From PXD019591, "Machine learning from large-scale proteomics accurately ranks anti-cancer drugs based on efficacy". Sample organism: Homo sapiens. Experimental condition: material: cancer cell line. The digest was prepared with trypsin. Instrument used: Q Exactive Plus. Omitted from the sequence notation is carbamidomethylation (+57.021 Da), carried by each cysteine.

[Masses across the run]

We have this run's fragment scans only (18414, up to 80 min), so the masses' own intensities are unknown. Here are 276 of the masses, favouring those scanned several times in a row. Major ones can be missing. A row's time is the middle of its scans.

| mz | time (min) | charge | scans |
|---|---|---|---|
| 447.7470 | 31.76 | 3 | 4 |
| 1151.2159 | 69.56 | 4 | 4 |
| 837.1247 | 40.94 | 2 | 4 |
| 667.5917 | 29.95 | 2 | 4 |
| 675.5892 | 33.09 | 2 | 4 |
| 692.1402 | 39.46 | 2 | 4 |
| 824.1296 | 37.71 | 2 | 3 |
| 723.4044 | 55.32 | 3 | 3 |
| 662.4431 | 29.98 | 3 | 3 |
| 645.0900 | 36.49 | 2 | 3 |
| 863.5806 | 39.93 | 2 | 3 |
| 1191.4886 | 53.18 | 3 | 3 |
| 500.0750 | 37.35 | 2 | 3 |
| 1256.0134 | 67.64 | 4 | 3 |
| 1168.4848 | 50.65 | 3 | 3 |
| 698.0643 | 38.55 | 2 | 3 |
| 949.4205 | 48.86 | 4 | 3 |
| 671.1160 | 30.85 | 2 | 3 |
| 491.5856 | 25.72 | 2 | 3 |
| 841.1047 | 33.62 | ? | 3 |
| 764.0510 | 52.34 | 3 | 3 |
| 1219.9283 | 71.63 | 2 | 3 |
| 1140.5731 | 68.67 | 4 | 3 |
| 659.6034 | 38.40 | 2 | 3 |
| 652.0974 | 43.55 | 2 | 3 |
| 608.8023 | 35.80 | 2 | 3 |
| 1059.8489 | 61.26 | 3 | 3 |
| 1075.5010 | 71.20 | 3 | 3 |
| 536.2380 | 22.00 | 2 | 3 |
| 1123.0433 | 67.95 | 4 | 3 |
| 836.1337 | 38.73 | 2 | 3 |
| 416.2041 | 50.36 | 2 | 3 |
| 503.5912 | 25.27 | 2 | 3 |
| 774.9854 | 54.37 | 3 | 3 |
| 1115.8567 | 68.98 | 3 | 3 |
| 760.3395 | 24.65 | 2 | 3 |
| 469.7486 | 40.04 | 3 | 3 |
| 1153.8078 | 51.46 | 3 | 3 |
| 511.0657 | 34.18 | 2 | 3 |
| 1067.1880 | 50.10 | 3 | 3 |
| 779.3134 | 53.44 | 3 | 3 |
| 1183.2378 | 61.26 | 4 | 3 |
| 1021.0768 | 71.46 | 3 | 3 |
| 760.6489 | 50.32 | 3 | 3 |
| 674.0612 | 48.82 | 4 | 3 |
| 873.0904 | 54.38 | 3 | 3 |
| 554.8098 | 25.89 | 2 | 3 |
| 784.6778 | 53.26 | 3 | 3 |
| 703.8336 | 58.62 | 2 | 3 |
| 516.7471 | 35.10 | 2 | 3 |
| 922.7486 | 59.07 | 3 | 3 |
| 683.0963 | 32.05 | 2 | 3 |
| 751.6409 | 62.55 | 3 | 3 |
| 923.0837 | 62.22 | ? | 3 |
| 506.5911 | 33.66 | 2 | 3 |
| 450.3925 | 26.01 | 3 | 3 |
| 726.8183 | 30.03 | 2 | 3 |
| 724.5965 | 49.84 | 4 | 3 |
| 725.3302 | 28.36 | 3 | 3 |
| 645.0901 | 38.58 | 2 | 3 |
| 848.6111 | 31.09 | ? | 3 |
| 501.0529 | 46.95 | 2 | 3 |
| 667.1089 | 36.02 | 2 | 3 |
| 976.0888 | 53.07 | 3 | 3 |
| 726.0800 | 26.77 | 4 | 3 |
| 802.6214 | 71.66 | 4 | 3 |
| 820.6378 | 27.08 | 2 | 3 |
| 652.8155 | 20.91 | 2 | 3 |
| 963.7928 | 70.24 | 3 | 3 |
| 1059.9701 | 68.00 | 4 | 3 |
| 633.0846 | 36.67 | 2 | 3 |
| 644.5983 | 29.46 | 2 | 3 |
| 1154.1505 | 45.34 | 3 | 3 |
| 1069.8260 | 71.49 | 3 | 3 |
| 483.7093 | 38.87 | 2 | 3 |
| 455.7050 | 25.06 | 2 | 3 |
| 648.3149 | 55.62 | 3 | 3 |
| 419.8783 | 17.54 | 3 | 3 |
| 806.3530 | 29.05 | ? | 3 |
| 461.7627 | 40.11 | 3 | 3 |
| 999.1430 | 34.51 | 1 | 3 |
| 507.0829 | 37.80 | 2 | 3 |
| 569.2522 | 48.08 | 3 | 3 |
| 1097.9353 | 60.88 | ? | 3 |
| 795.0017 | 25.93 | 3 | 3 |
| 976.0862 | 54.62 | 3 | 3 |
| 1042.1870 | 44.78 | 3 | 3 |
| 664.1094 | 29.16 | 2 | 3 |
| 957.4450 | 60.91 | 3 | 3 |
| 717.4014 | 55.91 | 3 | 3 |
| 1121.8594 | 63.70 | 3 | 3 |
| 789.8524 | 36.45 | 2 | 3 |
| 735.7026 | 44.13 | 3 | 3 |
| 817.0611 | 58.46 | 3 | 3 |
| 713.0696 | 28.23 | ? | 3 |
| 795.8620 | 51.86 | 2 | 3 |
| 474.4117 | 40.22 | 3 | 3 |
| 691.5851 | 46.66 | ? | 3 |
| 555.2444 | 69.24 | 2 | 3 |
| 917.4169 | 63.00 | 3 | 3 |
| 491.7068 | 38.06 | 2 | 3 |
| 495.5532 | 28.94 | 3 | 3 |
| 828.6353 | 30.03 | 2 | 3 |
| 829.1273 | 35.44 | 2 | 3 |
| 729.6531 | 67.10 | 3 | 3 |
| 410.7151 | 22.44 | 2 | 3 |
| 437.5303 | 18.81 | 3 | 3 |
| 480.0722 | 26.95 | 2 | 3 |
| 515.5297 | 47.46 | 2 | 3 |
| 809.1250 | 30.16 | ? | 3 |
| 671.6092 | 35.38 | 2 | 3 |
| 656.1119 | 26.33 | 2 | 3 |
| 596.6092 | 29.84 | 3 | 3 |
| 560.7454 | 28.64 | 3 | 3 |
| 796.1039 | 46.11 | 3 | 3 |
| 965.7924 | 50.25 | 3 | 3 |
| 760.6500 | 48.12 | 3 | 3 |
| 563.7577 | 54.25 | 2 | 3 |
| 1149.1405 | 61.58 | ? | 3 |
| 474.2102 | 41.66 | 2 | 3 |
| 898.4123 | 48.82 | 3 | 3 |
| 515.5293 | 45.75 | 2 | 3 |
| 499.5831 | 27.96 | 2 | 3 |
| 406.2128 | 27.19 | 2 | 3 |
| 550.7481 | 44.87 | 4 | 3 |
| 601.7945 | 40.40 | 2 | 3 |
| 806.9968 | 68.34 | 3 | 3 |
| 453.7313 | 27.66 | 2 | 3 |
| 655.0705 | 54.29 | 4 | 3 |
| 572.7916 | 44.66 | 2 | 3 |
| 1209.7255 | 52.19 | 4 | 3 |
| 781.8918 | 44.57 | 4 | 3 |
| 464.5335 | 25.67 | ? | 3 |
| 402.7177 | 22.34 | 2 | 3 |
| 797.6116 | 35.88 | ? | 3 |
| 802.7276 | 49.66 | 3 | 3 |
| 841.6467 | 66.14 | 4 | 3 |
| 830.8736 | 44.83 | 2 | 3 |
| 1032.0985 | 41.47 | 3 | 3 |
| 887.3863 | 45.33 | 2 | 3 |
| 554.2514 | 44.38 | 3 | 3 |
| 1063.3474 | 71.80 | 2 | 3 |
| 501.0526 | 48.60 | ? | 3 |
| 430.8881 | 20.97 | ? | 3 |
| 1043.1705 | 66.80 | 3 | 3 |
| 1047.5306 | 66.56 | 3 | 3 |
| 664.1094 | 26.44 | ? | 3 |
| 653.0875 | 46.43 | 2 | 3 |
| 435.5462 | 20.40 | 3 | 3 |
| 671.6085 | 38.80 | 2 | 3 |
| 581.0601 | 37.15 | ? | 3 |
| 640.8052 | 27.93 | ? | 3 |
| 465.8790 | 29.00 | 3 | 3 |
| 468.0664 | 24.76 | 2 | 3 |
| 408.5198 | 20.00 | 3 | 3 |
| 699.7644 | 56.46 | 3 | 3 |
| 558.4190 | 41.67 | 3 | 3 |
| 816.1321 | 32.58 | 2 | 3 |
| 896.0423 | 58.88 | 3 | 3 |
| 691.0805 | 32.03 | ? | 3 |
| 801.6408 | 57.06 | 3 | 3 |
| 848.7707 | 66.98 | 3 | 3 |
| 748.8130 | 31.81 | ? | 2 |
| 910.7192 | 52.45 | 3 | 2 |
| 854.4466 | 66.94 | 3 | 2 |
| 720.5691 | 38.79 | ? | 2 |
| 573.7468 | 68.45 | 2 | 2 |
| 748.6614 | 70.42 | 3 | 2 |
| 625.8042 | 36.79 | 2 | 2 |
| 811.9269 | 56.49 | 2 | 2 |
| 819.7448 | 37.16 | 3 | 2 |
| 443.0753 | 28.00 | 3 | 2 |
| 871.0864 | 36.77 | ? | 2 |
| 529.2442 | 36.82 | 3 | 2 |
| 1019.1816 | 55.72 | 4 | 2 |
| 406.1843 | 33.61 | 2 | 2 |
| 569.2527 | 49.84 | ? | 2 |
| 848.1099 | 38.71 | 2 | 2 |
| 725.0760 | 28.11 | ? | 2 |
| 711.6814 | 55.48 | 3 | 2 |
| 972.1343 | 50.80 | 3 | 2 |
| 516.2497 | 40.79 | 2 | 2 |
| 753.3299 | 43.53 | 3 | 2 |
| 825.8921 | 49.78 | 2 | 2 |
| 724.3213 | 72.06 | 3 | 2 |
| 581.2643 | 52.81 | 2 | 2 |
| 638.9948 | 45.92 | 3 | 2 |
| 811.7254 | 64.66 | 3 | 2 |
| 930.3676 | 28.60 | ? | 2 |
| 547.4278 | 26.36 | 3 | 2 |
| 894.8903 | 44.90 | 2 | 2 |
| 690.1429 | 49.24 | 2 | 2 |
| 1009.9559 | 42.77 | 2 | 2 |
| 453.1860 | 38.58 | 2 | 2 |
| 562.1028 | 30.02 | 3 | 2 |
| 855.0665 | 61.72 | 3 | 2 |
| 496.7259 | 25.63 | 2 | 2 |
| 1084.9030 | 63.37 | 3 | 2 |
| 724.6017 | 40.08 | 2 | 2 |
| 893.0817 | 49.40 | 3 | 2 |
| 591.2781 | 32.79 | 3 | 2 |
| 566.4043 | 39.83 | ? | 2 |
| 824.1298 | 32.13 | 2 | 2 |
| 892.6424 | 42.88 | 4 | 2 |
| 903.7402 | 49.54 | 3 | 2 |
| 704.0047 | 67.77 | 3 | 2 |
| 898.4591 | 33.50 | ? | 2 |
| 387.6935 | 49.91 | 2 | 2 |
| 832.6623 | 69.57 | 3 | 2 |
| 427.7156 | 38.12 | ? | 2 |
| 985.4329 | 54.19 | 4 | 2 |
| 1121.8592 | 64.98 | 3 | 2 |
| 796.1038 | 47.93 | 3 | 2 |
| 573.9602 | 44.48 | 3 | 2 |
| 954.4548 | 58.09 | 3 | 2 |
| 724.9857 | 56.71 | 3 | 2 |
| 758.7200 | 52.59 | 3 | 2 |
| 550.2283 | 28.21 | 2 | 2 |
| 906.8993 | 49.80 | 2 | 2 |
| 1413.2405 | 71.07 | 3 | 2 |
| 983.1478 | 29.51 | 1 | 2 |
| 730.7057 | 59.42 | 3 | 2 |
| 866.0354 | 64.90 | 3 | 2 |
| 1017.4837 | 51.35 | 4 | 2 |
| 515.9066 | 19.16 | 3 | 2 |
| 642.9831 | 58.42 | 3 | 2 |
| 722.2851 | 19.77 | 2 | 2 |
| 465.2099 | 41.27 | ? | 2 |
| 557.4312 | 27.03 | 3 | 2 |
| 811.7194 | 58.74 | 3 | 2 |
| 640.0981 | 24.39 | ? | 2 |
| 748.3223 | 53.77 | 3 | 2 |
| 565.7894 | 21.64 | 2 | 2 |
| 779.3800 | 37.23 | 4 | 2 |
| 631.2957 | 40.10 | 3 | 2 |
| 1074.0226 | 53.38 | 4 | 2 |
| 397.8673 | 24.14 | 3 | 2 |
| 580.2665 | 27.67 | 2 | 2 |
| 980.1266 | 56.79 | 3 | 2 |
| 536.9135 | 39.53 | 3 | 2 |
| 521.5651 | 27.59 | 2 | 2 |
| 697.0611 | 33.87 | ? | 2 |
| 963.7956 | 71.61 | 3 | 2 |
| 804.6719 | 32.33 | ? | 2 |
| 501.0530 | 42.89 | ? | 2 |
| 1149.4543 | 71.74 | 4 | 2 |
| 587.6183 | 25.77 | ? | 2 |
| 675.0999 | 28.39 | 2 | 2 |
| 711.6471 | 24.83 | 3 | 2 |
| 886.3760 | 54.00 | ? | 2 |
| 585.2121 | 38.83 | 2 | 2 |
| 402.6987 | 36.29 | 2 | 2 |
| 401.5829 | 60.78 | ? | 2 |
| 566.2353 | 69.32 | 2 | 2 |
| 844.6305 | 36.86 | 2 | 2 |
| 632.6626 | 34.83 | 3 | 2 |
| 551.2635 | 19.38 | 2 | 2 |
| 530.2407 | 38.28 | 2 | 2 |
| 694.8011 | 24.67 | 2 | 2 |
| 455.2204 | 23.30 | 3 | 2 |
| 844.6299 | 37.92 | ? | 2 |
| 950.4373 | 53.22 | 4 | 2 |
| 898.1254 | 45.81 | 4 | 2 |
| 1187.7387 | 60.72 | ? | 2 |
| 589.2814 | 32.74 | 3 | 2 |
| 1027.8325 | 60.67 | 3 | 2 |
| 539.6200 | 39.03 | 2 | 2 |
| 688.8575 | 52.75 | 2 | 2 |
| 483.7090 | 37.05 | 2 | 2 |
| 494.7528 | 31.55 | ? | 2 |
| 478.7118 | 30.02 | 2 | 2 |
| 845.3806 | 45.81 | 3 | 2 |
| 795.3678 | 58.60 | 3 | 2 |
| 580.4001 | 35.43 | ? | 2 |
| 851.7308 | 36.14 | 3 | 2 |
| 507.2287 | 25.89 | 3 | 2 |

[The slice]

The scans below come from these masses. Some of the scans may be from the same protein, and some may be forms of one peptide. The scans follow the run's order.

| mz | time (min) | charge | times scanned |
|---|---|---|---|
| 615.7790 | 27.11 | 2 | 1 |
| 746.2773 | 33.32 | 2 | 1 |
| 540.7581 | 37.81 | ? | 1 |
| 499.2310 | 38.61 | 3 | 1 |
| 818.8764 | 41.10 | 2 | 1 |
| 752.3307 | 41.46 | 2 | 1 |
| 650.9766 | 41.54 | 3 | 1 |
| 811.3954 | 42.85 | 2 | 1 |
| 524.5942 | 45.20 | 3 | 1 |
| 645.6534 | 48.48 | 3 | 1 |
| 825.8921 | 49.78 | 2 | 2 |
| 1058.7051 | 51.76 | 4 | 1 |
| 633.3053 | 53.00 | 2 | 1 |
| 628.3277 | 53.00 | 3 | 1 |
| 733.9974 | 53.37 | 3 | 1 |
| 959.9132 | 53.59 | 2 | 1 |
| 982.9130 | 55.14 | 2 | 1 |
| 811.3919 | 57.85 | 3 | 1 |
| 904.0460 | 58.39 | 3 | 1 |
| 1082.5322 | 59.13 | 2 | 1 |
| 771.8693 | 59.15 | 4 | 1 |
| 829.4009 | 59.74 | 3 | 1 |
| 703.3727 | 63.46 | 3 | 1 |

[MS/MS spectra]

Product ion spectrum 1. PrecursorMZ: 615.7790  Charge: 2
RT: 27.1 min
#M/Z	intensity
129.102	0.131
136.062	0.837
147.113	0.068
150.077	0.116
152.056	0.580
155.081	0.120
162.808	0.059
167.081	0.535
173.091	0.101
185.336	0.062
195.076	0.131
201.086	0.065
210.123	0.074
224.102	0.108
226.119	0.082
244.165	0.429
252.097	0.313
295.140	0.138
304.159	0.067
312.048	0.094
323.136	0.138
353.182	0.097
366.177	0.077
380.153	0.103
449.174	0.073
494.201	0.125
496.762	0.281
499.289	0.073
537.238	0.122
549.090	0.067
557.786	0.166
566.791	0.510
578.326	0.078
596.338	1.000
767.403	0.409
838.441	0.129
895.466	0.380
Peak labels: 596.338 is y6, 566.791 is p-H3PO4++, 244.165 is y2, 767.403 is y8, 895.466 is y10, 496.762 is y11++, 295.140 is b4-H3PO4, 129.102 is y1-H2O, 838.441 is y9, 537.238 is b7-H3PO4, 155.081 is internal-PG, 353.182 is internal-PPGT, 226.119 is internal-PGA, 578.326 is y6-H2O, 366.177 is b5-H3PO4, 499.289 is y5, 147.113 is y1
Match: AS(+79.97)PGAGNPPGTPK 99%
From: Zinc finger protein 608 (ZNF608, Q9ULD9)

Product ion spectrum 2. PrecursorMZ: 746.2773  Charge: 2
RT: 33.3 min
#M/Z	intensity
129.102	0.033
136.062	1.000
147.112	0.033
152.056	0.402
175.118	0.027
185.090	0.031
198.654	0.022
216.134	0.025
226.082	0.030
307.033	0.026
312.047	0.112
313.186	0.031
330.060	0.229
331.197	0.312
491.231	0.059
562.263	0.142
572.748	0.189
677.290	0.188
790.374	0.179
Peak labels: 331.197 is y3, 677.290 is y6, 790.374 is y7, 562.263 is y5, 491.231 is y4, 129.102 is y1-H2O, 147.112 is y1, 313.186 is y3-H2O, 216.134 is y2-H2O
Match: TGS(+79.97)CSELDACPSK 50%; else TGSCS(+79.97)ELDACPSK 35%; else T(+79.97)GSCSELDACPSK 10%
The site of the modification is ambiguous.
From: Kinesin-like protein KIF13A (KIF13A, Q9H1H9)

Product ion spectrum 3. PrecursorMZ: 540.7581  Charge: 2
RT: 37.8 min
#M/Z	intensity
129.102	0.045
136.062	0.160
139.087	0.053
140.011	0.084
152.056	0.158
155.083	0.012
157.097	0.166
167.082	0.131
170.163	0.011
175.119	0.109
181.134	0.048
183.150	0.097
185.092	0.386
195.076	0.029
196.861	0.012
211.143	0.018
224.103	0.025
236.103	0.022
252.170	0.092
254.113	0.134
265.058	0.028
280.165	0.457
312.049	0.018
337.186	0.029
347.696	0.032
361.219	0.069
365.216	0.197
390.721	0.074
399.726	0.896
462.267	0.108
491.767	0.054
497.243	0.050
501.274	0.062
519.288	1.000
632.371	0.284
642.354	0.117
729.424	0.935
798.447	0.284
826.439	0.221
Peak labels: 519.288 is y5, 729.424 is y7, 399.726 is y8-H3PO4++, 185.092 is b2, 632.371 is y6, 798.447 is y8-H3PO4, 365.216 is y7++, 157.097 is a2, 254.113 is b3-H3PO4, 167.082 is b2-H2O, 175.119 is y1, 462.267 is y4, 183.150 is internal-PL-CO, 361.219 is y3, 501.274 is y5-H2O, 491.767 is p-H3PO4++, 497.243 is y9++, 265.058 is internal-PS(+79.97), 211.143 is internal-PL
Match: SPS(+79.97)PLGTSVR 99%
From: Pleckstrin homology-like domain family B member 2 (PHLDB2, Q86SQ0)

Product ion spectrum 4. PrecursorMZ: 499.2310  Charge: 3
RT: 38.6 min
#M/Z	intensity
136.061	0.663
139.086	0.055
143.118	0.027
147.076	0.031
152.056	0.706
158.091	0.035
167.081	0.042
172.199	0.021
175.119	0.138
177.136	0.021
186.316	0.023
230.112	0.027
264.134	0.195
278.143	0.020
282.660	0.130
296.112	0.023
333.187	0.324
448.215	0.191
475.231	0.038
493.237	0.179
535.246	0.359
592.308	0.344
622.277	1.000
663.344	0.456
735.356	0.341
Peak labels: 622.277 is y6, 663.344 is b7-H3PO4, 535.246 is y5, 592.308 is b6-H3PO4, 735.356 is y7, 333.187 is y3, 264.134 is b3-H3PO4, 448.215 is y4, 175.119 is y1, 167.081 is b2-H3PO4, 158.091 is y1-NH3, 230.112 is internal-TQ
Match: S(+79.97)PPTQVAISSDSAR 98%
From: Coiled-coil domain-containing protein 9B (CCDC9B, Q6ZUT6)

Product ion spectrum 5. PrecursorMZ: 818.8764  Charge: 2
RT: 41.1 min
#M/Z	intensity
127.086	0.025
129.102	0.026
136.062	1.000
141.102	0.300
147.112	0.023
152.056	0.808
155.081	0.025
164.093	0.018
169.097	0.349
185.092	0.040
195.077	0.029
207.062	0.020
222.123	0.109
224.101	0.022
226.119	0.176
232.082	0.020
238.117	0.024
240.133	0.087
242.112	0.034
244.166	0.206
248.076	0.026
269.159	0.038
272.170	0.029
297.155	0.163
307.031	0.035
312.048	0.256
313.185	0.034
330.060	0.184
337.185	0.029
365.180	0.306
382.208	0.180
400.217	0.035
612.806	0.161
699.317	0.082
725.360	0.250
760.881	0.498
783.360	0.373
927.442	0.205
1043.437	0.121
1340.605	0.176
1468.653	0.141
Peak labels: 783.360 is y15++, 169.097 is b2, 141.102 is a2, 244.166 is y2, 226.119 is internal-PAG, 1340.605 is y12, 297.155 is b4, 1468.653 is y14, 1043.437 is y9, 222.123 is b3-H2O, 240.133 is b3, 699.317 is y13++, 269.159 is a4, 400.217 is y4-H3PO4, 313.185 is y3-H3PO4, 242.112 is internal-GPS, 129.102 is y1-H2O, 147.112 is y1, 224.101 is internal-GPS-H2O
Match: APAGPSLEETSVSS(+79.97)PK 80%; else APAGPSLEETSVS(+79.97)SPK 10%
The site of the modification is ambiguous.
From: HEAT repeat-containing protein 6 (HEATR6, Q6AI08)

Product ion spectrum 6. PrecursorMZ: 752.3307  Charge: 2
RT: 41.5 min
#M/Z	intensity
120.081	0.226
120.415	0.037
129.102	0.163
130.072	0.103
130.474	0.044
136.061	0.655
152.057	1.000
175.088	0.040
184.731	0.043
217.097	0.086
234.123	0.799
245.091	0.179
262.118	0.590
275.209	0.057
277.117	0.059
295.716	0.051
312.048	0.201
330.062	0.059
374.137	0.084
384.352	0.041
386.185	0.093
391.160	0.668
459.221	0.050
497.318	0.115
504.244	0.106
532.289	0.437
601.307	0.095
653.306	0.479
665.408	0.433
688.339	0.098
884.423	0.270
Peak labels: 234.123 is a2, 391.160 is b3, 262.118 is b2, 532.289 is y4, 120.081 is imm F, 245.091 is b2-NH3, 129.102 is y1-H2O, 504.244 is b4, 688.339 is y6-H3PO4, 601.307 is y5-H3PO4, 386.185 is internal-PCK, 374.137 is b3-NH3, 277.117 is internal-FE, 275.209 is y2
Match: NFELVDSS(+79.97)PCKK 85%; else NFELVDS(+79.97)SPCKK 10%
The site of the modification is ambiguous.
From: Serine/threonine-protein kinase greatwall (MASTL, Q96GX5)

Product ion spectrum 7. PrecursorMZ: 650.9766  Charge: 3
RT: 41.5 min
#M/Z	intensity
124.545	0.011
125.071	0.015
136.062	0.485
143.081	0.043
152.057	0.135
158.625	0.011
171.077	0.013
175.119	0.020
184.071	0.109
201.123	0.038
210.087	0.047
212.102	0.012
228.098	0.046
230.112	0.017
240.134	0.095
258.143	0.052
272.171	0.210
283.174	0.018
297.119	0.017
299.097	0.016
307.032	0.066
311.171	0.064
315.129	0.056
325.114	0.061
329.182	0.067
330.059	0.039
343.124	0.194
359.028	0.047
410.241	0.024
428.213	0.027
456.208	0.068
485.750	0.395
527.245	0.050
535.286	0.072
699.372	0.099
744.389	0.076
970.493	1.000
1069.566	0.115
Peak labels: 970.493 is y8, 485.750 is y8++, 272.171 is y2, 343.124 is b4-H3PO4, 1069.566 is y9, 699.372 is y13++, 240.134 is internal-KE-H2O, 535.286 is y9++, 456.208 is b5-H3PO4, 329.182 is internal-AGTV, 258.143 is internal-KE, 527.245 is b6-H3PO4, 228.098 is b3-H3PO4, 201.123 is internal-TV, 175.119 is y1, 230.112 is internal-AGT, 171.077 is b2-H3PO4, 212.102 is internal-AGT-H2O
Match: S(+79.97)TGDIAGTVVPETNKEPR 70%; else ST(+79.97)GDIAGTVVPETNKEPR 30%
The site of the modification is ambiguous.
From: Tight junction protein 2 (TJP2, Q9UDY2)

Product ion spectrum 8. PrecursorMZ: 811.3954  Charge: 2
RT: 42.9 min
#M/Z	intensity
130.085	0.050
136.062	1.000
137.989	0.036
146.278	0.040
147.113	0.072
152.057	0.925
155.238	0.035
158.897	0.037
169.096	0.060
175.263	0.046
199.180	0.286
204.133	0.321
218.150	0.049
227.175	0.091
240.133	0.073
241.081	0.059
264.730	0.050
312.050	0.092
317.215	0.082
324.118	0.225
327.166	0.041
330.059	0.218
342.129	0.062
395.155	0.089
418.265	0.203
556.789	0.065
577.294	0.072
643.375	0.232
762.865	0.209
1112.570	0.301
Peak labels: 204.133 is y2, 199.180 is a2, 643.375 is y6, 418.265 is y4, 227.175 is b2, 317.215 is y3, 577.294 is y11-H3PO4++, 147.113 is y1, 130.085 is y1-NH3, 327.166 is internal-PQT
Match: LLSGPSQES(+79.97)PQTLGK 80%; else LLSGPS(+79.97)QESPQTLGK 15%
The site of the modification is ambiguous.
From: DNA-binding protein REPIN1 (REPIN1, Q9BWE0)

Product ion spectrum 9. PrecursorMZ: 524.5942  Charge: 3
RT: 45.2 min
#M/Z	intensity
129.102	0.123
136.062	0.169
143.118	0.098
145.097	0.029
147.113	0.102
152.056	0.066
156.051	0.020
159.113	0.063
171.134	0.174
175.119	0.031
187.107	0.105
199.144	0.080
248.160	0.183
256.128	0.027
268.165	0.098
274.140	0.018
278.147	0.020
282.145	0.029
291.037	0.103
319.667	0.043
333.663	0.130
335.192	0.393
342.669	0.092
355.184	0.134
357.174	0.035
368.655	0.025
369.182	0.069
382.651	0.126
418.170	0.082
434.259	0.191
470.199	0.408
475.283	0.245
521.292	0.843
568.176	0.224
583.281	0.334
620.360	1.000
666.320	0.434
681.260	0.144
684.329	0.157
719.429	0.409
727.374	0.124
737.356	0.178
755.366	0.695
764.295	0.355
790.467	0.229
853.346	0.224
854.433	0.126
Peak labels: 620.360 is y6, 521.292 is y5, 755.366 is b7-H3PO4, 719.429 is y7, 470.199 is b4-H3PO4, 335.192 is y3, 764.295 is b6-H2O, 583.281 is b5-H3PO4, 790.467 is y8, 568.176 is b4, 853.346 is b7, 434.259 is y4, 248.160 is y2, 684.329 is b6-H3PO4, 681.260 is b5, 854.433 is b8-H3PO4, 382.651 is b6-H2O++, 129.102 is y1-H2O, 187.107 is internal-VS, 147.113 is y1, 342.669 is b6-H3PO4++, 418.170 is b7-H2O++, 199.144 is internal-VV, 159.113 is internal-VS-CO, 256.128 is internal-SVS-H2O, 274.140 is internal-SVS
Match: S(+79.97)REDLTAVVSVSTK 99%
From: Tight junction protein 2 (TJP2, Q9UDY2)

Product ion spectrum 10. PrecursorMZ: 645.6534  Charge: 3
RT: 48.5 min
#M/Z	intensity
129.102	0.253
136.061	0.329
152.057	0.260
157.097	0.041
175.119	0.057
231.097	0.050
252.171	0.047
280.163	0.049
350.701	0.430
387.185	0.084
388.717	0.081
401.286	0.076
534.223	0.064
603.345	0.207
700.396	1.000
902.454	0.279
Peak labels: 700.396 is y6, 350.701 is y6++, 902.454 is y8, 603.345 is y5, 401.286 is y3, 175.119 is y1, 231.097 is internal-TE
Match: IKTEPSS(+79.97)PLSDPSDIIR 60%; else IKTEPS(+79.97)SPLSDPSDIIR 15%; else IKT(+79.97)EPSSPLSDPSDIIR 10%
The site of the modification is ambiguous.
From: Zinc finger and BTB domain-containing protein 21 (ZBTB21, Q9ULJ3)

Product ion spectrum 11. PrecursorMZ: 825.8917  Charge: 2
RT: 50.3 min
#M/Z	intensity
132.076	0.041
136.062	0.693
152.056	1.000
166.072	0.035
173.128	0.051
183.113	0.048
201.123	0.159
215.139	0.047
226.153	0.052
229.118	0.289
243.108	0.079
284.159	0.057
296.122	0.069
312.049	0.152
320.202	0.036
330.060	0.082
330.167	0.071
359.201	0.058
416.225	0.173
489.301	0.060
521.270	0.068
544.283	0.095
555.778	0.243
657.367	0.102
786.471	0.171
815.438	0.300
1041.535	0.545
Peak labels: 1041.535 is y10, 815.438 is y8, 229.118 is b2, 555.778 is y11-H3PO4++, 416.225 is y4, 201.123 is a2, 657.367 is y6, 544.283 is y5, 330.167 is b3, 521.270 is y10++, 359.201 is y3, 215.139 is internal-TL
Match: VETLS(+79.97)PESALQGSPR 99%
From: Forkhead box protein C2 (FOXC2, Q99958)

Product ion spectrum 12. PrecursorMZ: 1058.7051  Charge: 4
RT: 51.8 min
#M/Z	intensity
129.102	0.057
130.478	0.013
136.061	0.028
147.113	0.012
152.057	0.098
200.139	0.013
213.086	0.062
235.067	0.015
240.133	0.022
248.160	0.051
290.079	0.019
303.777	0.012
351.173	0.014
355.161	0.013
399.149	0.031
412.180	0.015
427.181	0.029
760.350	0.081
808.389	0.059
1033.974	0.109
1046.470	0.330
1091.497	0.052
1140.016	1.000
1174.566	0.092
Peak labels: 1140.016 is y20++, 1046.470 is y9, 1033.974 is y18++, 1174.566 is y10, 760.350 is y20+++, 213.086 is internal-PD, 129.102 is y1-H2O, 1091.497 is y19++, 248.160 is y2, 399.149 is internal-PDAD, 427.181 is b4-NH3, 240.133 is b2-H2O, 290.079 is internal-EC, 355.161 is b3-H2O, 147.113 is y1
Match: EKDAES(+79.97)VECPDADSLNIPDVDEEGYSIKPETNQNDTK 30%; else EKDAESVECPDADS(+79.97)LNIPDVDEEGYSIKPETNQNDTK 30%
The site of the modification is ambiguous.
From: F-BAR domain only protein 2 (FCHO2, Q0JRZ9), if the peptide is right

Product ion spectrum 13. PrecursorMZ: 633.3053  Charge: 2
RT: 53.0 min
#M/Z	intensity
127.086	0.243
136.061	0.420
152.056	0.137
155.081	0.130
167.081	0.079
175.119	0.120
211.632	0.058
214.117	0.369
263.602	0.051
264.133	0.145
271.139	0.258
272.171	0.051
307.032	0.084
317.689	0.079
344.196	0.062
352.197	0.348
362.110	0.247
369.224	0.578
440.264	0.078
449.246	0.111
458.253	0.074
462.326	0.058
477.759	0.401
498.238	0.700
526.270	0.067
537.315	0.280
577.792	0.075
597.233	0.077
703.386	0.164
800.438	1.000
Peak labels: 537.315 is y5, 175.119 is y1, 440.264 is y4, 272.171 is y2
Match: DEARPCPPAPR 40%; else GPPAS(+79.97)APAPAPRP 40%
Different peptides fit this precursor.

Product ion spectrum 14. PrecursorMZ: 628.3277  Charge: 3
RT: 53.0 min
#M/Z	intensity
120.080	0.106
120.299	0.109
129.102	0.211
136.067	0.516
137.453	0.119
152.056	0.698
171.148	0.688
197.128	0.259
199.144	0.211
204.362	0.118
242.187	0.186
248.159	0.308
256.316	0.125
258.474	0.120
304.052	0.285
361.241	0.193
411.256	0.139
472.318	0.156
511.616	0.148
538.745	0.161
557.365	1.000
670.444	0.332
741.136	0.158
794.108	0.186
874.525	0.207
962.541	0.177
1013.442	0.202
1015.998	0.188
Peak labels: 557.365 is y5, 171.148 is a2, 670.444 is y6, 248.159 is y2, 199.144 is b2, 129.102 is y1-H2O, 361.241 is y3, 411.256 is y8-NH3++
Match: VVIKS(+79.97)EAAS(+79.97)PALPVITK 90%
From: Forkhead box protein C2 (FOXC2, Q99958)

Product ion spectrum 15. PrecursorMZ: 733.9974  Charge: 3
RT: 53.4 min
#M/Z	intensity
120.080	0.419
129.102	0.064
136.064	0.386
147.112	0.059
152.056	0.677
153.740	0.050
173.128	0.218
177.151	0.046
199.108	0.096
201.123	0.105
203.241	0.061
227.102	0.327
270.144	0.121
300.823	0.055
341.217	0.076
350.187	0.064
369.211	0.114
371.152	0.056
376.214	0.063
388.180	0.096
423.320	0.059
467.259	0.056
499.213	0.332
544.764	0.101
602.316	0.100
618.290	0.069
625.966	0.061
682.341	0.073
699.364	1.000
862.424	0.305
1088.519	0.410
Peak labels: 699.364 is y7, 120.080 is imm F, 1088.519 is y10, 499.213 is internal-PSEGQ, 227.102 is internal-PE, 862.424 is y8, 173.128 is a2, 270.144 is b3-H3PO4, 369.211 is b4-H3PO4, 201.123 is b2, 544.764 is y10++, 602.316 is y6, 199.108 is internal-PE-CO, 618.290 is y11++, 129.102 is y1-H2O, 350.187 is y7++, 376.214 is y4, 147.112 is y1, 371.152 is internal-PSEG
Match: TVS(+79.97)VPSEGQFPEYPPEGATK 65%; else TVSVPS(+79.97)EGQFPEYPPEGATK 30%; else T(+79.97)VSVPSEGQFPEYPPEGATK 5%
The site of the modification is ambiguous.
From: Isoform 2 of Ras GTPase-activating protein nGAP (RASAL2, Q9UJF2-2)

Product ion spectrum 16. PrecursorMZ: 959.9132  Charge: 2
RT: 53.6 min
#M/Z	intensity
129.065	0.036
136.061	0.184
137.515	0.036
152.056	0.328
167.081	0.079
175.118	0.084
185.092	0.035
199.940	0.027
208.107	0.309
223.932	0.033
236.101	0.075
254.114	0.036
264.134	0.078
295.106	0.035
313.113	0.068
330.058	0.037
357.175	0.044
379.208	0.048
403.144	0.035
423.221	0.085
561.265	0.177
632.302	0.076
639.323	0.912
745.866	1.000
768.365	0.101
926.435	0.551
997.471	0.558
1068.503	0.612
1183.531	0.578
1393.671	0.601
Peak labels: 745.866 is y14++, 639.323 is y5, 1068.503 is y10, 1393.671 is y13, 1183.531 is y11, 997.471 is y9, 926.435 is y8, 768.365 is y6, 423.221 is internal-PPID, 175.118 is y1, 379.208 is y3
Match: SSSS(+79.97)PPIDAASAEPYGFR 50%; else SSS(+79.97)SPPIDAASAEPYGFR 20%; else S(+79.97)SSSPPIDAASAEPYGFR 15%; else SS(+79.97)SSPPIDAASAEPYGFR 15%
The site of the modification is ambiguous.
From: Microtubule-associated protein 1B (MAP1B, P46821)

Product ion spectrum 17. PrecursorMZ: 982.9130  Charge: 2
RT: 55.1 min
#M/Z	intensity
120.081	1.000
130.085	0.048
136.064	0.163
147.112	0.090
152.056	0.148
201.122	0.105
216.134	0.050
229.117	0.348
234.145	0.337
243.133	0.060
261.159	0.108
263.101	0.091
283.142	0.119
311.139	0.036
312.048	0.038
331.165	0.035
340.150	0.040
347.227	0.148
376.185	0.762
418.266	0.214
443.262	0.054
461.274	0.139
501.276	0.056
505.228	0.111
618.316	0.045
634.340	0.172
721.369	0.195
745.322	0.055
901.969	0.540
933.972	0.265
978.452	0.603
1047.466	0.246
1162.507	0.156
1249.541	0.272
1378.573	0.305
Peak labels: 120.081 is imm F, 376.185 is b3, 978.452 is y9, 229.117 is b2, 234.145 is y2, 1378.573 is y13-H3PO4, 1249.541 is y12-H3PO4, 1047.466 is y10-H3PO4, 418.266 is y4, 721.369 is y7, 634.340 is y6, 1162.507 is y11-H3PO4, 347.227 is y3, 505.228 is internal-DFIE, 261.159 is internal-FI, 201.122 is a2, 263.101 is internal-DF, 147.112 is y1, 243.133 is internal-IE, 216.134 is y2-H2O, 130.085 is y1-NH3, 618.316 is b5
Match: LDFIESDS(+79.97)PCSSEALSK 98%
From: Eukaryotic translation initiation factor 4 gamma 3 (EIF4G3, O43432)

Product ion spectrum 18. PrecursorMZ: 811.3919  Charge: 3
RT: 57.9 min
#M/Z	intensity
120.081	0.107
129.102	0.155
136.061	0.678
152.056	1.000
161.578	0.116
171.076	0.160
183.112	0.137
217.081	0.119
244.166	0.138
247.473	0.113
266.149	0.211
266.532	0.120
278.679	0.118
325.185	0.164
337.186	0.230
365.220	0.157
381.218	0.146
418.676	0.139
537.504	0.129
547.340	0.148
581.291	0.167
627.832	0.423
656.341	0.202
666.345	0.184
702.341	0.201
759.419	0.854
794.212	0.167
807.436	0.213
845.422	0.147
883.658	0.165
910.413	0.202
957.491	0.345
Peak labels: 759.419 is y7, 627.832 is y12-H3PO4++, 957.491 is y9-H3PO4, 266.149 is internal-PPA, 656.341 is y13-H3PO4++, 910.413 is b10, 581.291 is b6, 129.102 is y1-H2O, 547.340 is y5, 217.081 is b2
Match: TDPPAVNGASLGPSIS(+79.97)EPDLTSVK 80%; else TDPPAVNGASLGPS(+79.97)ISEPDLTSVK 10%
The site of the modification is ambiguous.
From: Tyrosine-protein phosphatase non-receptor type 14 (PTPN14, Q15678)

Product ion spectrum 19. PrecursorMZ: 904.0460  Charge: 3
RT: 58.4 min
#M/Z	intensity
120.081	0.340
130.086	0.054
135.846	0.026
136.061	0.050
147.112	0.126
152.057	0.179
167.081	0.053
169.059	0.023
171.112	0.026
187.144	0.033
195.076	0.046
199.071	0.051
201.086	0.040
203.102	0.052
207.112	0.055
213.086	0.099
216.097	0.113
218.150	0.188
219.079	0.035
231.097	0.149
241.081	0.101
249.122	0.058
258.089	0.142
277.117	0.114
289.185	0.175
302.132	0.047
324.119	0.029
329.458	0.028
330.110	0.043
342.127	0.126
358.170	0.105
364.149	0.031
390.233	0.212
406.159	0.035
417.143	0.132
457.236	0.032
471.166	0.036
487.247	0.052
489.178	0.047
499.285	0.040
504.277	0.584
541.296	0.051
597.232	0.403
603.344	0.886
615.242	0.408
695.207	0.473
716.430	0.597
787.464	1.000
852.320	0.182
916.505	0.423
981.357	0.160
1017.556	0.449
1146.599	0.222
Peak labels: 787.464 is y8, 603.344 is y6, 716.430 is y7, 504.277 is y5, 695.207 is b6-H2O, 1017.556 is y10, 916.505 is y9, 615.242 is b6-H3PO4, 120.081 is imm F, 1146.599 is y11, 390.233 is y4, 218.150 is y2, 289.185 is y3, 231.097 is internal-ET, 258.089 is internal-PC, 417.143 is b4-H3PO4, 147.112 is y1, 277.117 is internal-FE, 216.097 is internal-NT, 358.170 is internal-NTAA, 213.086 is internal-ET-H2O, 249.122 is internal-FE-CO, 130.086 is y1-NH3, 203.102 is internal-ET-CO, 487.247 is y5-NH3, 302.132 is internal-TEA, 489.178 is internal-EETE, 330.110 is b3-H2O, 201.086 is internal-EA, 406.159 is internal-FEE, 219.079 is b2, 364.149 is internal-SFE
Match: MSES(+79.97)PTPCSGSSFEETEALVNTAAK 80%; else MSESPT(+79.97)PCSGSSFEETEALVNTAAK 10%
The site of the modification is ambiguous.
From: Transforming acidic coiled-coil-containing protein 2 (TACC2, O95359)

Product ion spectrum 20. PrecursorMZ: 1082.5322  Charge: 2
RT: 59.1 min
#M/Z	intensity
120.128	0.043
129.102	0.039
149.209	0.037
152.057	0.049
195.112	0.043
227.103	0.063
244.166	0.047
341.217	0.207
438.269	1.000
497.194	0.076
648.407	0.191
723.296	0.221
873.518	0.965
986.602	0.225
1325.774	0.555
Peak labels: 438.269 is y4, 873.518 is y9, 1325.774 is y13, 986.602 is y10, 341.217 is y3, 648.407 is y6, 227.103 is internal-PE, 244.166 is y2, 195.112 is internal-PP, 129.102 is y1-H2O
Match: ATGDTS(+79.97)PEPELLPGAPLPPPK 75%; else ATGDT(+79.97)SPEPELLPGAPLPPPK 10%
The site of the modification is ambiguous.
From: Eukaryotic translation initiation factor 3 subunit G (EIF3G, O75821)

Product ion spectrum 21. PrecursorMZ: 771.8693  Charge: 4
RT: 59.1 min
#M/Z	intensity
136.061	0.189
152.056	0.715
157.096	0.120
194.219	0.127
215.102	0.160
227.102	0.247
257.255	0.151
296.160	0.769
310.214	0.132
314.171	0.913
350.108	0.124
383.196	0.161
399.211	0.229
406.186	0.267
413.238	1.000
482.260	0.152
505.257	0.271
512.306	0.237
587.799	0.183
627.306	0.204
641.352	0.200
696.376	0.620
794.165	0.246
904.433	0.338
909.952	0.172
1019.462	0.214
Peak labels: 413.238 is b4, 314.171 is b3, 296.160 is b3-H2O, 696.376 is y6, 227.102 is internal-EP, 512.306 is b5, 399.211 is y3, 641.352 is b6, 909.952 is y19-H3PO4++, 215.102 is b2
Match: (+42.01)-ATVVVEATEPEPSGSIANPAASTS(+79.97)PSLSHR 70%; else (+42.01)-ATVVVEATEPEPSGSIANPAAS(+79.97)TSPSLSHR 5%; else (+42.01)-ATVVVEATEPEPSGS(+79.97)IANPAASTSPSLSHR 5%
The site of the modification is ambiguous.
From: Microtubule-associated protein 1B (MAP1B, P46821), if the peptide is right

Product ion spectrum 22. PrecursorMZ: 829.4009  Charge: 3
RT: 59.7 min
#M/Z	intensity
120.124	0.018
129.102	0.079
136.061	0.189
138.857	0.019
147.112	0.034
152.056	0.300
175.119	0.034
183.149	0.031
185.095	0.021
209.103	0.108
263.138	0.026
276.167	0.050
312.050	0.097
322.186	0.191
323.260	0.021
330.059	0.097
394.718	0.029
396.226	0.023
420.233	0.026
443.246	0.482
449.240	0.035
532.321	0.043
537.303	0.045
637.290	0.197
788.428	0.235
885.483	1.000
Peak labels: 885.483 is y9, 443.246 is y9++, 788.428 is y8, 322.186 is b3, 209.103 is b2, 129.102 is y1-H2O, 537.303 is internal-PPSLAA, 532.321 is b5, 147.112 is y1, 394.718 is y8++, 396.226 is internal-PLGQ
Match: AHLPLGQSNSCGS(+79.97)VLPPSLAAMAK 45%; else AHLPLGQSNS(+79.97)CGSVLPPSLAAMAK 20%; else AHLPLGQS(+79.97)NSCGSVLPPSLAAMAK 20%
The site of the modification is ambiguous.
From: Pleckstrin homology-like domain family B member 2 (PHLDB2, Q86SQ0)

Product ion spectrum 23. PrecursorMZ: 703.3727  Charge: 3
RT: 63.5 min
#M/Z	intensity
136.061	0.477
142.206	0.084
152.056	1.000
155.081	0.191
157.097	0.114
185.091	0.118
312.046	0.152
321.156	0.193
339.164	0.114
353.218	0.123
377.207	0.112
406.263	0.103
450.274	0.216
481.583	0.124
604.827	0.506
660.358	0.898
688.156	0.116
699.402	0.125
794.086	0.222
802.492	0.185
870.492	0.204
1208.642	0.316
Peak labels: 660.358 is y6, 604.827 is y12++, 1208.642 is y12, 450.274 is b5-H3PO4, 870.492 is y8, 155.081 is internal-GP, 802.492 is b9-H3PO4, 353.218 is internal-GPVV, 185.091 is internal-PS, 157.097 is internal-PS-CO, 339.164 is internal-PGPS, 377.207 is y3
Match: GS(+79.97)PLLGPVVPGPSPIPSVTEK 90%
From: Centromere protein F (CENPF, P49454)

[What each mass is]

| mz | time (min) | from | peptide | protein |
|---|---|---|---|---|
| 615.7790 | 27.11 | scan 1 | AS(+79.97)PGAGNPPGTPK | ZNF608 |
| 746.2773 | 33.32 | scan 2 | TGS(+79.97)CSELDACPSK (site uncertain) | KIF13A |
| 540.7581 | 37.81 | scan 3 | SPS(+79.97)PLGTSVR | PHLDB2 |
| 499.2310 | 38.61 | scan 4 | S(+79.97)PPTQVAISSDSAR | CCDC9B |
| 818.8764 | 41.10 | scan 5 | APAGPSLEETSVSS(+79.97)PK (site uncertain) | HEATR6 |
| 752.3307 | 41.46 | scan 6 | NFELVDSS(+79.97)PCKK (site uncertain) | MASTL |
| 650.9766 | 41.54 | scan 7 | S(+79.97)TGDIAGTVVPETNKEPR (site uncertain) | TJP2 |
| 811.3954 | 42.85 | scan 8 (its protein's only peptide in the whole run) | LLSGPSQES(+79.97)PQTLGK (site uncertain) | REPIN1 (rests on one peptide) |
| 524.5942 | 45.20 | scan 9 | S(+79.97)REDLTAVVSVSTK | TJP2 |
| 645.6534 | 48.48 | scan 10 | IKTEPSS(+79.97)PLSDPSDIIR (site uncertain) | ZBTB21 |
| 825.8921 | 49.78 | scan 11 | VETLS(+79.97)PESALQGSPR | FOXC2 |
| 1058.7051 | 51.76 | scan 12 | EKDAES(+79.97)VECPDADSLNIPDVDEEGYSIKPETNQNDTK (only a guess) | FCHO2, if the peptide is right |
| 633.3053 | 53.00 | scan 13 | DEARPCPPAPR (only a guess) | - |
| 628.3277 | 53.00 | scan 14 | VVIKS(+79.97)EAAS(+79.97)PALPVITK | FOXC2 |
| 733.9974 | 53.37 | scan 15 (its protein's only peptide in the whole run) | TVS(+79.97)VPSEGQFPEYPPEGATK (site uncertain) | RASAL2 (rests on one peptide) |
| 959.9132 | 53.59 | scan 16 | SSSS(+79.97)PPIDAASAEPYGFR (site uncertain) | MAP1B |
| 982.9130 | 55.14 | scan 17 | LDFIESDS(+79.97)PCSSEALSK | EIF4G3 |
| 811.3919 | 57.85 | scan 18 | TDPPAVNGASLGPSIS(+79.97)EPDLTSVK (site uncertain) | PTPN14 |
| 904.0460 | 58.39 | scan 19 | MSES(+79.97)PTPCSGSSFEETEALVNTAAK (site uncertain) | TACC2 |
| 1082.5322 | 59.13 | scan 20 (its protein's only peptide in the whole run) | ATGDTS(+79.97)PEPELLPGAPLPPPK (site uncertain) | EIF3G (rests on one peptide) |
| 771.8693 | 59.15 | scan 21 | (+42.01)-ATVVVEATEPEPSGSIANPAASTS(+79.97)PSLSHR (uncertain) | MAP1B, if the peptide is right |
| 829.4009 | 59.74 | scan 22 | AHLPLGQSNSCGS(+79.97)VLPPSLAAMAK (site uncertain) | PHLDB2 |
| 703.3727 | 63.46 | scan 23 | GS(+79.97)PLLGPVVPGPSPIPSVTEK | CENPF |

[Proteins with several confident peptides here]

- Scans 3 and 22: 2 peptides of Pleckstrin homology-like domain family B member 2 (PHLDB2, Q86SQ0). These scans cover residues 71-80 and 925-948 of its 1253 residues.
- Scans 7 and 9: 2 peptides of Tight junction protein 2 (TJP2, Q9UDY2). These scans cover residues 461-478 and 702-715 of its 1190 residues.
- Scans 11 and 14: 2 peptides of Forkhead box protein C2 (FOXC2, Q99958). These scans cover residues 211-242 of its 501 residues.